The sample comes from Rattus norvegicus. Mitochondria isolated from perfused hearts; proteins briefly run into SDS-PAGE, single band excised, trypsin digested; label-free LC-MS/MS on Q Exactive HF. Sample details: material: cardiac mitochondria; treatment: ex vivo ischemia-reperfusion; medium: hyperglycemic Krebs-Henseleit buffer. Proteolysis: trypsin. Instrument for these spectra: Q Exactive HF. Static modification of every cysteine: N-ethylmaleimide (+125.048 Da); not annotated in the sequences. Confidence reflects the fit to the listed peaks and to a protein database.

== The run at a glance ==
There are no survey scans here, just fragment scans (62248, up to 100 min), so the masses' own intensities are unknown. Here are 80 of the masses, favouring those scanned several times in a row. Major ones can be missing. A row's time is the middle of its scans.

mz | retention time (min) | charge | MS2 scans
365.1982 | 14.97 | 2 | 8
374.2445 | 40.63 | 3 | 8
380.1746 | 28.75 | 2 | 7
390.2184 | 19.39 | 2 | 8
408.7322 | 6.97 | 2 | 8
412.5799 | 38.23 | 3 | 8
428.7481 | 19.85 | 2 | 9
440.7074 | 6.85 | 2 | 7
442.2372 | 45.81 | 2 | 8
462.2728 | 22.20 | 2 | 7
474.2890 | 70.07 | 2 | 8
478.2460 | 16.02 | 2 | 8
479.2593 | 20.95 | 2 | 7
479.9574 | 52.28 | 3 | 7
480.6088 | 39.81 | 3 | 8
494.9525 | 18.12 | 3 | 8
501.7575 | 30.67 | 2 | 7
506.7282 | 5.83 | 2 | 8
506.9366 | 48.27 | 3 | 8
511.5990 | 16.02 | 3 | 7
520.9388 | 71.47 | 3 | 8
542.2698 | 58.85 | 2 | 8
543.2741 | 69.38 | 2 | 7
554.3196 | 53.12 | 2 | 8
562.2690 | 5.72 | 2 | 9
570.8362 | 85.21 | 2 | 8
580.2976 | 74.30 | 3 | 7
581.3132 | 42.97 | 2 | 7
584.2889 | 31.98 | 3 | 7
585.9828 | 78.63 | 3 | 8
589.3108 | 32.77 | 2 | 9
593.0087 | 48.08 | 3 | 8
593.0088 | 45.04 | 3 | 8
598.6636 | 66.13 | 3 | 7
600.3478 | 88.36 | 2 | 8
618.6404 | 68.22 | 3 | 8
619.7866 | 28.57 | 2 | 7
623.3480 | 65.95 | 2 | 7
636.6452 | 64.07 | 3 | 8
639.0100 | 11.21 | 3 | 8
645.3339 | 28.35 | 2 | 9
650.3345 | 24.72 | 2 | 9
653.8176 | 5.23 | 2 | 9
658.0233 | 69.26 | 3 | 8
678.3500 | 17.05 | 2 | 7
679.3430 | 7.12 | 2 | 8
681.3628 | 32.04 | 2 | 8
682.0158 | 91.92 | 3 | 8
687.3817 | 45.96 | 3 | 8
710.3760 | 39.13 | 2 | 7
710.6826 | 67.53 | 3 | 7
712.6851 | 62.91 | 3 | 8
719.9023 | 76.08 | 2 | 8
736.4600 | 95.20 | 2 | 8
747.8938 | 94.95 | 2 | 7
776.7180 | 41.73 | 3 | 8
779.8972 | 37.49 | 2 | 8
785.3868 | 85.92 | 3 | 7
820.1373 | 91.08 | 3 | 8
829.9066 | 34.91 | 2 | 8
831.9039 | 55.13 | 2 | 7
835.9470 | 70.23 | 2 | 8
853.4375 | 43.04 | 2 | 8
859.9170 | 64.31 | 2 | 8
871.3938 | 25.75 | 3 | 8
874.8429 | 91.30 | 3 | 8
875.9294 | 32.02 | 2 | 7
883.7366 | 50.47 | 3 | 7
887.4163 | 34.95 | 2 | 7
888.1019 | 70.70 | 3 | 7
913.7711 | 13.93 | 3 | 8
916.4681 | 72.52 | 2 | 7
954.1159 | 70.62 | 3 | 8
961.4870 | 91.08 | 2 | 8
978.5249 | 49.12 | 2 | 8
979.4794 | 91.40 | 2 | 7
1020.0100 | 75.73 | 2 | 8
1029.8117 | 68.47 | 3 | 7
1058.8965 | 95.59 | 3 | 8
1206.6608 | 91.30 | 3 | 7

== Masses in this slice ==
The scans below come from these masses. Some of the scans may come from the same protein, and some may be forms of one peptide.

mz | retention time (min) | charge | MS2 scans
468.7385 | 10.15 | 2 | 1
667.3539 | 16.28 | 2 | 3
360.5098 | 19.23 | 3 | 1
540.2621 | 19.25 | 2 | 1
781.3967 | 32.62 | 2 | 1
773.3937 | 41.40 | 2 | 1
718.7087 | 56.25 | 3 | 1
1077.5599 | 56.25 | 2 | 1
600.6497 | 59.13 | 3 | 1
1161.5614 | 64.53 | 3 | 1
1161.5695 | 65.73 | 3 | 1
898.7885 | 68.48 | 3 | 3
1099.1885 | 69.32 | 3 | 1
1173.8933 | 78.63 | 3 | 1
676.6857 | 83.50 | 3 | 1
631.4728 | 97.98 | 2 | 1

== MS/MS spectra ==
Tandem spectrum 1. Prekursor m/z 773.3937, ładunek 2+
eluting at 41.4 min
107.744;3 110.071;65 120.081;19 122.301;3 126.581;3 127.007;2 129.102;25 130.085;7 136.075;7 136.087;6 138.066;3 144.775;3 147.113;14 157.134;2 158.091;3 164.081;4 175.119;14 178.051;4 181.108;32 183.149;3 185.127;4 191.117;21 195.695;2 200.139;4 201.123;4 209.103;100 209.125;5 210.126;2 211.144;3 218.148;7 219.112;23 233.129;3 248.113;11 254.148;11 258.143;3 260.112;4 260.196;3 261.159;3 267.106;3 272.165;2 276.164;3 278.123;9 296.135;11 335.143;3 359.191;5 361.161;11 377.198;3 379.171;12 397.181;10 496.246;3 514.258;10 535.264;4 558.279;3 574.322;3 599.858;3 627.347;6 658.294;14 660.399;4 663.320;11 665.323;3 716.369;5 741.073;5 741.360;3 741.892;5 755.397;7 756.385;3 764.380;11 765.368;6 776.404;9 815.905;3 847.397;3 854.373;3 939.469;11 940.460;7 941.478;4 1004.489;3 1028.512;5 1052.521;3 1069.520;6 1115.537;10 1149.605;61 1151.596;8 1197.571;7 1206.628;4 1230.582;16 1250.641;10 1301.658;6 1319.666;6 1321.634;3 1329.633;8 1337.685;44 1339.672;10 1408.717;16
Putative peptide: HASTPLYLGATAGMR
Reliability: 0.99
Source protein: Ectonucleoside triphosphate diphosphohydrolase 2 (Entpd2, O35795)
Peak identities: b2 (209.103); immonium H (110.071); y11 (1149.605); y13 (1337.685); a2 (181.108); y14 (1408.717); y1 (175.119); b4-H2O (379.171); b3 (296.135); y7 (663.320); parent-H2O^2 (764.380); y9 (939.469); y12 (1250.641); b4 (397.181); b3-H2O (278.123); y8 (776.404); immonium Y (136.075); y13-H2O (1319.666); y5 (535.264); y1-NH3 (158.091); PL-CO internal (183.149); PL internal (211.144)

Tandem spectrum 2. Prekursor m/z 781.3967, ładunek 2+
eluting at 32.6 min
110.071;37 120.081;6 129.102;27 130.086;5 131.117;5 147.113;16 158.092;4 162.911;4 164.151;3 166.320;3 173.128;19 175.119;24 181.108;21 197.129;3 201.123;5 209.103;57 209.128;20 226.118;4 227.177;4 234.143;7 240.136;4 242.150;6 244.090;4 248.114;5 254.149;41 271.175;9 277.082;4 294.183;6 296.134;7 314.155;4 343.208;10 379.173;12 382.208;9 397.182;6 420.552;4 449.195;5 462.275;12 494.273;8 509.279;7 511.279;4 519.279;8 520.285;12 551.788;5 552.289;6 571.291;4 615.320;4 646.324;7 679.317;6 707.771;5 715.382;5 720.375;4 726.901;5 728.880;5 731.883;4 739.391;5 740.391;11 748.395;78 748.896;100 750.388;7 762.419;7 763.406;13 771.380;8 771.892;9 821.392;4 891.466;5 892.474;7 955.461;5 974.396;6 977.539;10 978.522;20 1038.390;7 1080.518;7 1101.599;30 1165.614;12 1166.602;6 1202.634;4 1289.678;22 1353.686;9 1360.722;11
Relative to scan 1, the neutral mass is about 16.01 Da heavier. Shared peaks include scan 1's b2, b3, b4 and y1. Shifted by that mass: that scan's y7 to 679.317, y9 to 955.461, y11 to 1165.614, y13 to 1353.686.
Putative peptide: HASTPLYLGATAGM(+15.99)R
Reliability: 0.99
Source protein: Ectonucleoside triphosphate diphosphohydrolase 2 (Entpd2, O35795)
Peak identities: b2 (209.103); immonium H (110.071); y11-CH4SO (1101.599); y1 (175.119); y13-CH4SO (1289.678); a2 (181.108); y3 (379.173); y11 (1165.614); y14-CH4SO (1360.722); y13 (1353.686); b3 (296.134); y7 (679.317); b4 (397.182); LGA internal (242.150); y9-CH4SO (891.466); y9 (955.461); y7-CH4SO (615.320); y1-NH3 (158.092)

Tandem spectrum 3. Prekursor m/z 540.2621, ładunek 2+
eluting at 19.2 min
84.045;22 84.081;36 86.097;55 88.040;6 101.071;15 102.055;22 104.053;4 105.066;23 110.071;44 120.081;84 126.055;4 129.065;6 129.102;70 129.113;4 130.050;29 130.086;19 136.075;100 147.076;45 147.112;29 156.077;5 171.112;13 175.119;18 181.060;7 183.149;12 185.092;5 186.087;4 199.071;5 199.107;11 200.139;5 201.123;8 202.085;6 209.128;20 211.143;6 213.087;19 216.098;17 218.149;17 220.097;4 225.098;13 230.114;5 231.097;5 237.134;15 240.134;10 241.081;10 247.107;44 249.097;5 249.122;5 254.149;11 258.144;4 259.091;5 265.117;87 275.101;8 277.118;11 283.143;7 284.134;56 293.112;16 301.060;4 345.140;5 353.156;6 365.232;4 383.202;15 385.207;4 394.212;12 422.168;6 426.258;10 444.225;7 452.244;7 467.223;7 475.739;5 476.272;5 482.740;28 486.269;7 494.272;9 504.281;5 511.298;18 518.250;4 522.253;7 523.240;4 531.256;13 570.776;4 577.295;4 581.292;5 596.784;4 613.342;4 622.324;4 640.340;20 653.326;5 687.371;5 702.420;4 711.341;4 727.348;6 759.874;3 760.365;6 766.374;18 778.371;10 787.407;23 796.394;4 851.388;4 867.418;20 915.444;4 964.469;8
Putative peptide: EYFEKVHQ
Reliability: 0.99
Source protein: Thioredoxin-dependent peroxide reductase, mitochondrial (Prdx3, Q9Z0V6)
Peak identities: immonium Y (136.075); a2 (265.117); immonium F (120.081); y2 (284.134); y1 (147.076); immonium H (110.071); immonium K-NH3 (84.081); y1-NH3 (130.050); y6 (787.407); a1 (102.055); immonium E-H2O (84.045); y5 (640.340); y4 (511.298); b2 (293.112); y3 (383.202); immonium Q (101.071); VH internal (237.134); parent-H2O^2 (531.256); y6^2 (394.212); FE internal (277.118); b6-H2O (778.371); EK-H2O internal (240.134); y4-NH3 (494.272); b2-H2O (275.101); b7^2 (467.223); b3-H2O (422.168); y1-H2O (129.065); FE-CO internal (249.122); y7^2 (475.739); FEKV internal (504.281); y5-H2O (622.324); y6-H2O^2 (385.207); EK internal (258.144)

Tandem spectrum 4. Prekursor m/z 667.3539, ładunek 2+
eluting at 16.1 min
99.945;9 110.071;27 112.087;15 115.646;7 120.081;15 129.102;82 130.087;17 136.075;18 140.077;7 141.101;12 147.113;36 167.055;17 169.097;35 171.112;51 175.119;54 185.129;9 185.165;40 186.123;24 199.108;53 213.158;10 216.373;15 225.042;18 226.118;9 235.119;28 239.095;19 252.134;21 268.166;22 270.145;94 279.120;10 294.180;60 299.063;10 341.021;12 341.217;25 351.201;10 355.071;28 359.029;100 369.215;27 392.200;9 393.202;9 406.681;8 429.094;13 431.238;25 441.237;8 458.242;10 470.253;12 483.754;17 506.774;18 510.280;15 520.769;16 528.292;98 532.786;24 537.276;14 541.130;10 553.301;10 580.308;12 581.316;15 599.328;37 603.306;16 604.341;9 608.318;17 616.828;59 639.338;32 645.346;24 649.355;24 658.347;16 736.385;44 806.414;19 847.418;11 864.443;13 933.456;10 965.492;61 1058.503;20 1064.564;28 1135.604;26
Putative peptide: TPAVTQHAPHFK
Reliability: 0.99
Source protein: Thioredoxin-dependent peroxide reductase, mitochondrial (Prdx3, Q9Z0V6)
Peak identities: y4 (528.292); b3 (270.145); y1-H2O (129.102); y8 (965.492); y2 (294.180); y11^2 (616.828); b2 (199.108); a2 (171.112); y6 (736.385); y5 (599.328); y1 (147.113); PA internal (169.097); y9 (1064.564); PH internal (235.119); immonium H (110.071); b4 (369.215); y10 (1135.604); a4 (341.217); y3 (431.238); y9^2 (532.786); PAV internal (268.166); b3-H2O (252.134); b8 (806.414); y11-NH3^2 (608.318); y1-NH3 (130.087); parent-H2O^2 (658.347); b10^2 (520.769); y4-H2O (510.280); immonium F (120.081); y7 (864.443); b6-H2O (580.308); PA-CO internal (141.101); b5 (470.253); y7-NH3 (847.418); b4-H2O (351.201)

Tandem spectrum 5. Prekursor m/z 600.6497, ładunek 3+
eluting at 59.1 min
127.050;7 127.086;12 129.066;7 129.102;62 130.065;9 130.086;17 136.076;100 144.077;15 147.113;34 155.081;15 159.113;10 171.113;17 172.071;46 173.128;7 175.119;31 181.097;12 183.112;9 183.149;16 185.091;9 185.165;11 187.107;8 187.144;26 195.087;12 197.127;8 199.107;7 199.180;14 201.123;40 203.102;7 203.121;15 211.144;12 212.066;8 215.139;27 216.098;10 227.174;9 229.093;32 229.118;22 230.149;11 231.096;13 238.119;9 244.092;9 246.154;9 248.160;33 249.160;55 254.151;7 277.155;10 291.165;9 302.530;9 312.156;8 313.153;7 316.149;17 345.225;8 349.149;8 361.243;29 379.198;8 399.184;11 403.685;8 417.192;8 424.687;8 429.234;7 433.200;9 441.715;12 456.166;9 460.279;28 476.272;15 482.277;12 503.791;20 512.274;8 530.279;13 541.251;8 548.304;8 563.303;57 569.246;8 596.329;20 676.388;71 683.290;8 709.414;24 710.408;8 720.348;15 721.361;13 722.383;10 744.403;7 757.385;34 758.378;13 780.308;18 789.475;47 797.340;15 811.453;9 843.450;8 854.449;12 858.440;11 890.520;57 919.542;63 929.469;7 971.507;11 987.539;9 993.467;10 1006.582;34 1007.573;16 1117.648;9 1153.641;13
Putative peptide: NGGLGHM(+15.99)NITLLSDLTK
Reliability: 0.99
Source protein: Thioredoxin-dependent peroxide reductase, mitochondrial (Prdx3, Q9Z0V6)
Peak identities: y6 (676.388); y1-H2O (129.102); y5 (563.303); y8 (890.520); y7 (789.475); b2 (172.071); y1 (147.113); y2 (248.160); b3 (229.093); y3 (361.243); b8-NH3 (780.308); LSD internal (316.149); y1-NH3 (130.086); y4 (476.272); b14^2 (720.348); b8 (797.340); a2 (144.077); y13-NH3^2 (721.361); y2-H2O (230.149); b10-H2O (993.467); y16-CH4SO^2 (811.453); y10 (1117.648); GHM(+15.99)N internal (456.166); y16^2 (843.450); b7 (683.290); b3-NH3 (212.066); LLSD internal (429.234)
Apparently also in the isolation window: LYGPTNFSPIINHVAR/3 at m/z 600.32, with y1 (175.119); y2 (246.154); b2 (277.155); y3 (345.225); y5 (596.329); y6 (709.414); y8 (919.542); y9 (1006.582); y10 (1153.641)

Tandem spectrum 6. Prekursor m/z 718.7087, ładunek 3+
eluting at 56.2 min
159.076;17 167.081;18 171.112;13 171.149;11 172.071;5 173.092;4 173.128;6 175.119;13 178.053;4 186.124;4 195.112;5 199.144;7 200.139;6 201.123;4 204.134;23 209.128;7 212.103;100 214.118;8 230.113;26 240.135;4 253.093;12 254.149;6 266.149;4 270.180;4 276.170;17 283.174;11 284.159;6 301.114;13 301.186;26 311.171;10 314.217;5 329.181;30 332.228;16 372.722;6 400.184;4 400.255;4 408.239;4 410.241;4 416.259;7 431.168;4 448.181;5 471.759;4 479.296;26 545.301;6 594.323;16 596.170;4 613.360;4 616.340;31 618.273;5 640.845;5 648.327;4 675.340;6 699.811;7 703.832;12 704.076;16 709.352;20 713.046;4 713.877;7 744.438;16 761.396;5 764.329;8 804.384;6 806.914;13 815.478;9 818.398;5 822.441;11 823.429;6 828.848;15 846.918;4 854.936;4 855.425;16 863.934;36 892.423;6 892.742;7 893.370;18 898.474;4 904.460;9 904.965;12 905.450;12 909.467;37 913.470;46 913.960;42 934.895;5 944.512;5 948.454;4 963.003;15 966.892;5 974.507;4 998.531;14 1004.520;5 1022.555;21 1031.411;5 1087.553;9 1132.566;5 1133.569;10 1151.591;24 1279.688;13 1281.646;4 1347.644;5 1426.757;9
Putative peptide: GTAVVNGEFKELSLDDFKGK
Reliability: 0.99
Source protein: Thioredoxin-dependent peroxide reductase, mitochondrial (Prdx3, Q9Z0V6)
Peak identities: b3-H2O (212.103); y16^2 (913.470); y8 (909.467); y15^2 (863.934); b4 (329.181); b3 (230.113); a4 (301.186); y4 (479.296); y10 (1151.591); y2 (204.134); y9 (1022.555); y6 (709.352); b2 (159.076); FK internal (276.170); y15-NH3^2 (855.425); y3 (332.228); y5 (594.323); y17^2 (963.003); y18^2 (998.531); y11 (1279.688); AV internal (171.112); NGE internal (301.114); y14^2 (806.914); y16-NH3^2 (904.965); y7 (822.441); VV-CO internal (171.149); b4-H2O (311.171); y12 (1426.757); y16-H2O^2 (904.460); VN internal (214.118); VV internal (199.144); y12^2 (713.877); LS-CO internal (173.128); NG internal (172.071); NGEF internal (448.181); y3-H2O (314.217); b11 (1132.566); VNGE internal (400.184); TA internal (173.092); LS internal (201.123); y15-H2O^2 (854.936); b5-H2O (410.241); AVV internal (270.180); y2-H2O (186.124)

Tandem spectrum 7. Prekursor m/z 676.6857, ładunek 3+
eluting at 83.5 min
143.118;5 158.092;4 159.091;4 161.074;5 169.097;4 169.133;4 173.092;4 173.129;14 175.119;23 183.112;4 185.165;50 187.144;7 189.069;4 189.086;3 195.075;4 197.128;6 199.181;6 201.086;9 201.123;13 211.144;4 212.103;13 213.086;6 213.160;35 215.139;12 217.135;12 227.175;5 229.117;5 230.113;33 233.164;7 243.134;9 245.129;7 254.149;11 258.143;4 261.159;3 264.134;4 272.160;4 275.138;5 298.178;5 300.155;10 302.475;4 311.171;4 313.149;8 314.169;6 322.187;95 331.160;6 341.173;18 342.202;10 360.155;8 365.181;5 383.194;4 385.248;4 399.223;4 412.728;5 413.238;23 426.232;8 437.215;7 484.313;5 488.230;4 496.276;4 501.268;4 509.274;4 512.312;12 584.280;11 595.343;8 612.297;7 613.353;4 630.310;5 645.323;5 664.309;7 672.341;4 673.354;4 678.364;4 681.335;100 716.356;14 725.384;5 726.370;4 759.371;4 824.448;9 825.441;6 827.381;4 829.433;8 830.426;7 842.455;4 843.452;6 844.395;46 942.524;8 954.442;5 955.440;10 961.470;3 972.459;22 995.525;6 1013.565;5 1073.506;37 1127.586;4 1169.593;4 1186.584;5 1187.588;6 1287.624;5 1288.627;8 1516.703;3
Putative peptide: VLEAVTQTLTQYPFDFR
Reliability: 0.99
Source protein: Ectonucleoside triphosphate diphosphohydrolase 2 (Entpd2, O35795)
Peak identities: y5 (681.335); y2 (322.187); a2 (185.165); y6 (844.395); y8 (1073.506); b2 (213.160); TQ internal (230.113); y1 (175.119); b4 (413.238); y7 (972.459); y5^2 (341.173); VT-CO internal (173.129); VT internal (201.123); TQ-H2O internal (212.103); b5 (512.312); PF-CO internal (217.135); TL internal (215.139); y4 (584.280); AVT-H2O internal (254.149); EAV internal (300.155); b3 (342.202); y7-NH3 (955.440); b8-H2O (824.448); EA internal (201.086); LE internal (243.134); TQT-H2O internal (313.149); PFD internal (360.155); b6-H2O (595.343); y10 M+1 (1288.627); TL-CO internal (187.144); PF internal (245.129); y3 (437.215); y5-NH3 (664.309); TL-H2O internal (197.128); LEA internal (314.169); TQT internal (331.160); y9 M+1 (1187.588); b8-NH3 (825.441); y7-H2O (954.442); y10 (1287.624); a5 (484.313); y9 (1186.584); b8 (842.455); EA-CO internal (173.092); b6 (613.353); VT-H2O internal (183.112); AVT internal (272.160); a4 (385.248); y1-NH3 (158.092); y6-NH3 (827.381)

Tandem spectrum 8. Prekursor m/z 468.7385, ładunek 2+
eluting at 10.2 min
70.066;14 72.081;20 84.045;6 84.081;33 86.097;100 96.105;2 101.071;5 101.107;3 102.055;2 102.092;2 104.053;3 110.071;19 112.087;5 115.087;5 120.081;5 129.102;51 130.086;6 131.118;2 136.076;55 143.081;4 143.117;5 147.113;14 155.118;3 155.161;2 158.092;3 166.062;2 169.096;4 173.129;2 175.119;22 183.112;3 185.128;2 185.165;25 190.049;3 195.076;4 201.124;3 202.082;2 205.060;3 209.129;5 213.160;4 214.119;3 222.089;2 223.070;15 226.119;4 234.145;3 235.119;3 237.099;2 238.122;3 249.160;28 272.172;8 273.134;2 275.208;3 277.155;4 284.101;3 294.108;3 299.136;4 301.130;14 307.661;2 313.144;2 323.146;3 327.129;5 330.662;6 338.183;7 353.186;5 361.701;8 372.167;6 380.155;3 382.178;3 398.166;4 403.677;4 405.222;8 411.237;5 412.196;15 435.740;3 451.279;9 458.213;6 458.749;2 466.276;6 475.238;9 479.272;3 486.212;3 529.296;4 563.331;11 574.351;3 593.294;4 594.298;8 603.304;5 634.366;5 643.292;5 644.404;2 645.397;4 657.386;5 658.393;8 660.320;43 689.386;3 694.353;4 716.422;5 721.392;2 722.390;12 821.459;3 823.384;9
Putative peptide: LYGQHYR
Reliability: 0.99
Source protein: Ectonucleoside triphosphate diphosphohydrolase 2 (Entpd2, O35795)
Peak identities: immonium L/I (86.097); immonium Y (136.076); y5 (660.320); a2 (249.160); y1 (175.119); immonium H (110.071); y6^2 (412.196); HY internal (301.130); y3 (475.238); y6 (823.384); y2 (338.183); y5^2 (330.662); y3-NH3 (458.213); immonium Q-NH3 (84.045); immonium Q (101.071); y4 (603.304); y5-NH3 (643.292); immonium R-NH3 (112.087); b2 (277.155); y1-NH3 (158.092); GQH internal (323.146); YGQH internal (486.212); HY-CO internal (273.134)

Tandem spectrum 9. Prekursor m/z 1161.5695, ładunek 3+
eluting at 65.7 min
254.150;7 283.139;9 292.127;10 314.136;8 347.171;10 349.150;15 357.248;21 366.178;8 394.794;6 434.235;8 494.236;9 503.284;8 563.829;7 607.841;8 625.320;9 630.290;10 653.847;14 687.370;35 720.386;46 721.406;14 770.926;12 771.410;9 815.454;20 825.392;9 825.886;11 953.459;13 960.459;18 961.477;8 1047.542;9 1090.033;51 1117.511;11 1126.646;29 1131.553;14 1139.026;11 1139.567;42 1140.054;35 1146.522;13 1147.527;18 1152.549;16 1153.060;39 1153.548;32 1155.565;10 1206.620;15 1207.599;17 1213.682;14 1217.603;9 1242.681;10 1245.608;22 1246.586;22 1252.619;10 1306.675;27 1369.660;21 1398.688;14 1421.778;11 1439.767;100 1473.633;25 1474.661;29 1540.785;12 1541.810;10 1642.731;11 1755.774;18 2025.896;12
Putative peptide: AFQFVETHGEVCPANWTPESPTIKPSPTASK picked at isotope +1
Reliability: 0.90
Source protein: Thioredoxin-dependent peroxide reductase, mitochondrial (Prdx3, Q9Z0V6)
Peak identities: y14 (1439.767); y14^2 (720.386); y7 (687.370); y11 (1126.646); b12 (1473.633); b11 (1245.608); y8 (815.454); b15 (1755.774); b8 (960.459); b10 M+1 (1147.527); y12 (1213.682); b10 (1146.522); b17-NH3 (2025.896); y15^2 (770.926); y14-H2O (1421.778); b3 (347.171); y23-H2O^2 (1252.619); parent-NH3^3 (1155.565); PAN internal (283.139); PESPTI internal (625.320); b4 (494.236); PES internal (314.136); y5 (503.284); y11^2 (563.829)

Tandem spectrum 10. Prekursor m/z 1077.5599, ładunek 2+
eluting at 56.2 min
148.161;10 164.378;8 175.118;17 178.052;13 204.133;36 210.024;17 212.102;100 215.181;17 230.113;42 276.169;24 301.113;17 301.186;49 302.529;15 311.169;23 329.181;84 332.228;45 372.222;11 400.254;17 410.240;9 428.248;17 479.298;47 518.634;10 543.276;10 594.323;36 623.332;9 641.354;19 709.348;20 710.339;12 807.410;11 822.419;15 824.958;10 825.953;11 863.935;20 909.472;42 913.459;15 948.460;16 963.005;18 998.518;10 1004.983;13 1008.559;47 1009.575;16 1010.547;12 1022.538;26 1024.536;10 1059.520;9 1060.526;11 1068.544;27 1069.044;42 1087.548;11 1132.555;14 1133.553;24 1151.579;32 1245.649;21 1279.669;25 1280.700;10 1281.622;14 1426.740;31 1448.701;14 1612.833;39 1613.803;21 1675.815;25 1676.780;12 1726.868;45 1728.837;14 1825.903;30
The same neutral mass as scan 6, in a different charge state and at about the same time. Shared peaks include scan 6's y9, y10, y11, y12, y15^2, y16^2, y17^2 and y18^2.
Putative peptide: GTAVVNGEFKELSLDDFKGK
Reliability: 0.99
Source protein: Thioredoxin-dependent peroxide reductase, mitochondrial (Prdx3, Q9Z0V6)
Peak identities: b3-H2O (212.102); b4 (329.181); a4 (301.186); y4 (479.298); y15 (1726.868); y3 (332.228); b3 (230.113); y8 (909.472); parent-NH3^2 (1069.044); y14 (1612.833); y5 (594.323); y2 (204.133); y10 (1151.579); y12 (1426.740); y16 (1825.903); parent-H2O^2 (1068.544); y9 (1022.538); b16 (1675.815); y11 (1279.669); FK internal (276.169); b4-H2O (311.169); b12 (1245.649); y15^2 (863.935); y6 (709.348); y17^2 (963.005); b5 (428.248); a5 (400.254); NGE internal (301.113); y16^2 (913.459); b11 (1132.555); b8-H2O (710.339); y18^2 (998.518); b5-H2O (410.240); b12^2 (623.332)

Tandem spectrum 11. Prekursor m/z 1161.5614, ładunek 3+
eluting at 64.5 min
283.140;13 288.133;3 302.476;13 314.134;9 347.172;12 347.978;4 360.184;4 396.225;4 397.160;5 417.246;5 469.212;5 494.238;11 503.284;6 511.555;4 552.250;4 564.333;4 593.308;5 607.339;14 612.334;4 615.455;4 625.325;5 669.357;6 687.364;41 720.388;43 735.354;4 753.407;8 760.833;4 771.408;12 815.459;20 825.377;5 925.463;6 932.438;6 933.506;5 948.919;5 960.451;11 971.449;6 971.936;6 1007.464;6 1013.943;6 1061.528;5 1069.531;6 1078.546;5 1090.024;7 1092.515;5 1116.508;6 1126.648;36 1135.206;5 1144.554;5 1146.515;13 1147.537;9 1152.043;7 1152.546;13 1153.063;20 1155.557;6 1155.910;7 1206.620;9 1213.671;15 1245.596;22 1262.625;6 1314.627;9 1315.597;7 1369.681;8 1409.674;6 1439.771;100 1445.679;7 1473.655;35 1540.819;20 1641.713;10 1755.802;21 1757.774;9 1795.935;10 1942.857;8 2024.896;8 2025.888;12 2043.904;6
Putative peptide: AFQFVETHGEVCPAN(+0.98)WTPESPTIKPSPTASK
Reliability: 0.60
Alternatives: AFQFVETHGEVCPANWTPESPTIKPSPTASK picked at isotope +1 (0.30)
Deamidation and a 13C precursor both add about 1 Da.
Source protein: Thioredoxin-dependent peroxide reductase, mitochondrial (Prdx3, Q9Z0V6)
Peak identities under the best match: y14 (1439.771); y14^2 (720.388); y7 (687.364); y11 (1126.648); b12 (1473.655); b11 (1245.596); y15 (1540.819); y8 (815.459); y12 (1213.671); y12^2 (607.339); b10 (1146.515); b17-H2O (2025.888); b3 (347.172); b4 (494.238); b8 (960.451); b14 (1641.713); PES internal (314.134); b16 (1942.857); y26^2 (1445.679); y7-H2O (669.357); b17 (2043.904); parent-H2O^3 (1155.557); b16^2 (971.936); b17-NH3^2 (1013.943); y5 (503.284); b5 (593.308); WT internal (288.133)

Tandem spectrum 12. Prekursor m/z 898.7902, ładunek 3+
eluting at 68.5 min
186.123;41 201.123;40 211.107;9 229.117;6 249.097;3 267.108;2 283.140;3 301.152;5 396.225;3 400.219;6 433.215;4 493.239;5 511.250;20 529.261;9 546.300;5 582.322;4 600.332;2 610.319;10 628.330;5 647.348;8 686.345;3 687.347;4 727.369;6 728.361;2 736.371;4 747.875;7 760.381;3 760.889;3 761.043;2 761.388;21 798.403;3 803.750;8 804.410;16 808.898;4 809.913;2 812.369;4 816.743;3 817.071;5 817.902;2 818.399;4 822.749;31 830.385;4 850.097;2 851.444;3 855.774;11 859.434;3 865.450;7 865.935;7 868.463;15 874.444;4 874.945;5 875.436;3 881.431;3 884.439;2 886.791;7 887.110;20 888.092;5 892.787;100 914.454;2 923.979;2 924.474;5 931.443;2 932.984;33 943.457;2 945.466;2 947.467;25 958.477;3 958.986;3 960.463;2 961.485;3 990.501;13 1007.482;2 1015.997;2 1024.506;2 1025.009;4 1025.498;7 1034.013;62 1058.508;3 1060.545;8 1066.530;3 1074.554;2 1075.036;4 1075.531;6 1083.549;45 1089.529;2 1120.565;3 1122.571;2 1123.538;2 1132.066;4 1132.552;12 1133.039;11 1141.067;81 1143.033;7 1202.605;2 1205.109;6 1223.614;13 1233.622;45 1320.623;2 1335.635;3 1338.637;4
Putative peptide: no peptide assigned

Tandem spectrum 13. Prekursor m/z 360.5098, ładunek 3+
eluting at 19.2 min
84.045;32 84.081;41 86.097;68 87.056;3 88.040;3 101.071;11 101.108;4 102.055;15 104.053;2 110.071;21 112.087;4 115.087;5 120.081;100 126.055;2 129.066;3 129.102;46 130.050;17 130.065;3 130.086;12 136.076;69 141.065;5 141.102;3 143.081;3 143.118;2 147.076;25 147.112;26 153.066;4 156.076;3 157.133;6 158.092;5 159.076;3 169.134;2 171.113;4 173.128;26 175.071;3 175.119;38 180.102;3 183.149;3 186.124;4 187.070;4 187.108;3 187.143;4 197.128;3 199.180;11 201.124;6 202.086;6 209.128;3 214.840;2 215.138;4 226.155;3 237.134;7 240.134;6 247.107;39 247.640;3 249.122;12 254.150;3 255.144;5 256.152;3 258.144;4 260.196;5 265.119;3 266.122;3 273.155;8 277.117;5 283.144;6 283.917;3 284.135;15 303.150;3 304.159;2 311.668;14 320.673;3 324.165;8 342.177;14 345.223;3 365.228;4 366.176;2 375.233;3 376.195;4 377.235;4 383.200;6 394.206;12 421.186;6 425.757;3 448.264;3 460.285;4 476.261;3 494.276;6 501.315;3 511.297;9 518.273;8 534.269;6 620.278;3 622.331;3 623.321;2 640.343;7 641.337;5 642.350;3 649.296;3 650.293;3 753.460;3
The same neutral mass as scan 3, at another charge and at about the same time. Shared peaks include that scan's y1, y2, y3, y4, y5 and y6^2.
Putative peptide: EYFEKVHQ
Reliability: 0.99
Source protein: Thioredoxin-dependent peroxide reductase, mitochondrial (Prdx3, Q9Z0V6)
Peak identities: immonium F (120.081); immonium Y (136.076); immonium K-NH3 (84.081); immonium E-H2O (84.045); y1 (147.076); immonium H (110.071); y1-NH3 (130.050); y2 (284.135); a1 (102.055); y5-H2O^2 (311.668); y6^2 (394.206); immonium Q (101.071); y4 (511.297); y5 (640.343); y4-NH3 (494.276); y3 (383.200); immonium K (101.108); KVH internal (365.228); y1-H2O (129.066); y5^2 (320.673); y4-NH3^2 (247.640); y5-H2O (622.331); y2-H2O (266.122); a2 (265.119); y4^2 (256.152); y3-NH3 (366.176)

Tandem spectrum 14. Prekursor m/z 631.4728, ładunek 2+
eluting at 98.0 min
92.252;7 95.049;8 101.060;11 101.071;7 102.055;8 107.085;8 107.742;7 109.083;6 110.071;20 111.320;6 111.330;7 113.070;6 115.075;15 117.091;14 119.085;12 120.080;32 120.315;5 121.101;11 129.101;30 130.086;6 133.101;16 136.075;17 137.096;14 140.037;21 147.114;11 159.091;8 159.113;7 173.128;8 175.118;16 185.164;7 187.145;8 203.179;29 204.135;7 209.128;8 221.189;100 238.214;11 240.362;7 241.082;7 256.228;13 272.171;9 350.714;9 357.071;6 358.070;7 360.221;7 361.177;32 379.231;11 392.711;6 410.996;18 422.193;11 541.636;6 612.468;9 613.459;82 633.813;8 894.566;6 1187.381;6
Putative peptide: no confident match

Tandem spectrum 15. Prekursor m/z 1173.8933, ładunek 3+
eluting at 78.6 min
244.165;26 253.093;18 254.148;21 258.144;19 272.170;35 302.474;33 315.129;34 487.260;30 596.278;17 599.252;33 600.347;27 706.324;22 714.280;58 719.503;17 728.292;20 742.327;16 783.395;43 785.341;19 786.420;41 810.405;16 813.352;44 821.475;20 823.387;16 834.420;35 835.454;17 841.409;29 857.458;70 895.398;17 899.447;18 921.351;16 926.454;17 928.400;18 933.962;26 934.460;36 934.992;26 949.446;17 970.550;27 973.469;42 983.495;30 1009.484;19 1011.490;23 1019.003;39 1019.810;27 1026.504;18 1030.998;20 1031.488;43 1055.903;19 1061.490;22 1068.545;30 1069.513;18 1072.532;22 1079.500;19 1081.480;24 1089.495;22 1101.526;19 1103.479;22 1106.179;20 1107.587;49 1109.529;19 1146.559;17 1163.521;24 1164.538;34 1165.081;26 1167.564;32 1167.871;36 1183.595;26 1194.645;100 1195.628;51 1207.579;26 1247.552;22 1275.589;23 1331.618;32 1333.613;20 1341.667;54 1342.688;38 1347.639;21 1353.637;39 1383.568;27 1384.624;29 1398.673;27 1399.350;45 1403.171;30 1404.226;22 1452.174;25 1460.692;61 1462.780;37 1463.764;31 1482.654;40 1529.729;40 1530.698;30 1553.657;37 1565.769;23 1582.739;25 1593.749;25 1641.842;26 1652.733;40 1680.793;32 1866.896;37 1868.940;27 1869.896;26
Putative peptide: ANEFHDVNCEVVAVSVDSHFSHLAWINTPR picked at isotope +1
Reliability: 0.99
Source protein: Thioredoxin-dependent peroxide reductase, mitochondrial (Prdx3, Q9Z0V6)
Peak identities: y10 (1194.645); y7 (857.458); y25^2 (1460.692); b6 (714.280); y9 (1107.587); b7 (813.352); y13^2 (783.395); y6 (786.420); b14 (1652.733); b12 (1482.654); y18^2 (1019.003); y23^2 (1353.637); y16 (1866.896); b13 (1553.657); parent-NH3^3 (1167.871); y16^2 M+1 (934.460); y2 (272.170); b3 (315.129); b5 (599.252); y14 (1680.793); parent-H2O^3 (1167.564); b23^2 (1331.618); y17^2 (983.495); y19^2 (1068.545); y4 (487.260); y24^2 (1403.171); y5 (600.347); b11 (1383.568); y8 (970.550); y16^2 (933.962); y25-NH3^2 (1452.174); y27-H2O^2 (1593.749); y13 (1565.769); b19^2 (1089.495); AVS internal (258.144); HD internal (253.093)

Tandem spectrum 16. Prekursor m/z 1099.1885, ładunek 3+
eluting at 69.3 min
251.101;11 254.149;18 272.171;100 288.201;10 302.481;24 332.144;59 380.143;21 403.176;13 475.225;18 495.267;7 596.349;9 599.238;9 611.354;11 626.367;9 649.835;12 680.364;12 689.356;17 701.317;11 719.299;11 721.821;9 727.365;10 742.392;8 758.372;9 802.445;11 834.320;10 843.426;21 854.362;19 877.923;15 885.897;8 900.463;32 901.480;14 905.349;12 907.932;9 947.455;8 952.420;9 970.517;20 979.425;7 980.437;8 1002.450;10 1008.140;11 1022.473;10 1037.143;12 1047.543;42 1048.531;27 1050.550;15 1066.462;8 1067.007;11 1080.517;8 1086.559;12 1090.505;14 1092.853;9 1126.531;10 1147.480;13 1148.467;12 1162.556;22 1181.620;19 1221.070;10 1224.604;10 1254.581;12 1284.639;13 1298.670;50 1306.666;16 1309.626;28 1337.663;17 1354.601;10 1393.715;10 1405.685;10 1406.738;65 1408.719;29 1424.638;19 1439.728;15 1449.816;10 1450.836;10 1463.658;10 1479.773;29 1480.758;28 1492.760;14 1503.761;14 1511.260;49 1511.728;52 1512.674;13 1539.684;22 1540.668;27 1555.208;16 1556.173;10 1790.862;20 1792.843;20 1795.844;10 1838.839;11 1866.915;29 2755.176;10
Putative peptide: no reliable match

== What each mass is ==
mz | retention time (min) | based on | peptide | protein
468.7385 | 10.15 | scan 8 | LYGQHYR | Entpd2
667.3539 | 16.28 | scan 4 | TPAVTQHAPHFK | Prdx3
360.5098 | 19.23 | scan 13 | EYFEKVHQ | Prdx3
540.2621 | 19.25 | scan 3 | EYFEKVHQ | Prdx3
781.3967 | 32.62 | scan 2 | HASTPLYLGATAGM(+15.99)R | Entpd2
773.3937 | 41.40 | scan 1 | HASTPLYLGATAGMR | Entpd2
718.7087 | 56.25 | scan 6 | GTAVVNGEFKELSLDDFKGK | Prdx3
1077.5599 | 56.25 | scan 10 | GTAVVNGEFKELSLDDFKGK | Prdx3
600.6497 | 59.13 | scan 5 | NGGLGHM(+15.99)NITLLSDLTK | Prdx3
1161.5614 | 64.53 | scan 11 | AFQFVETHGEVCPAN(+0.98)WTPESPTIKPSPTASK (uncertain) | Prdx3
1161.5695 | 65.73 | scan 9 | AFQFVETHGEVCPANWTPESPTIKPSPTASK picked at isotope +1 | Prdx3
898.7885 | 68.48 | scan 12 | no label | -
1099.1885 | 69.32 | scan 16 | no label | -
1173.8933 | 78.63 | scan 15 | ANEFHDVNCEVVAVSVDSHFSHLAWINTPR picked at isotope +1 | Prdx3
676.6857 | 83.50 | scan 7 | VLEAVTQTLTQYPFDFR | Entpd2
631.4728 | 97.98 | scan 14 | no label | -

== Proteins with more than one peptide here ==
- Scans 1, 2, 7 and 8: 3 peptides of Ectonucleoside triphosphate diphosphohydrolase 2 (Entpd2, O35795). These scans cover residues 112-126, 139-155 and 228-234 of its 495 residues.
- Scans 3, 4, 5, 6, 9, 10, 11, 13 and 15: 6 peptides of Thioredoxin-dependent peroxide reductase, mitochondrial (Prdx3, Q9Z0V6). These scans cover residues 63-94, 120-149, 151-167 and 219-257 of its 257 residues.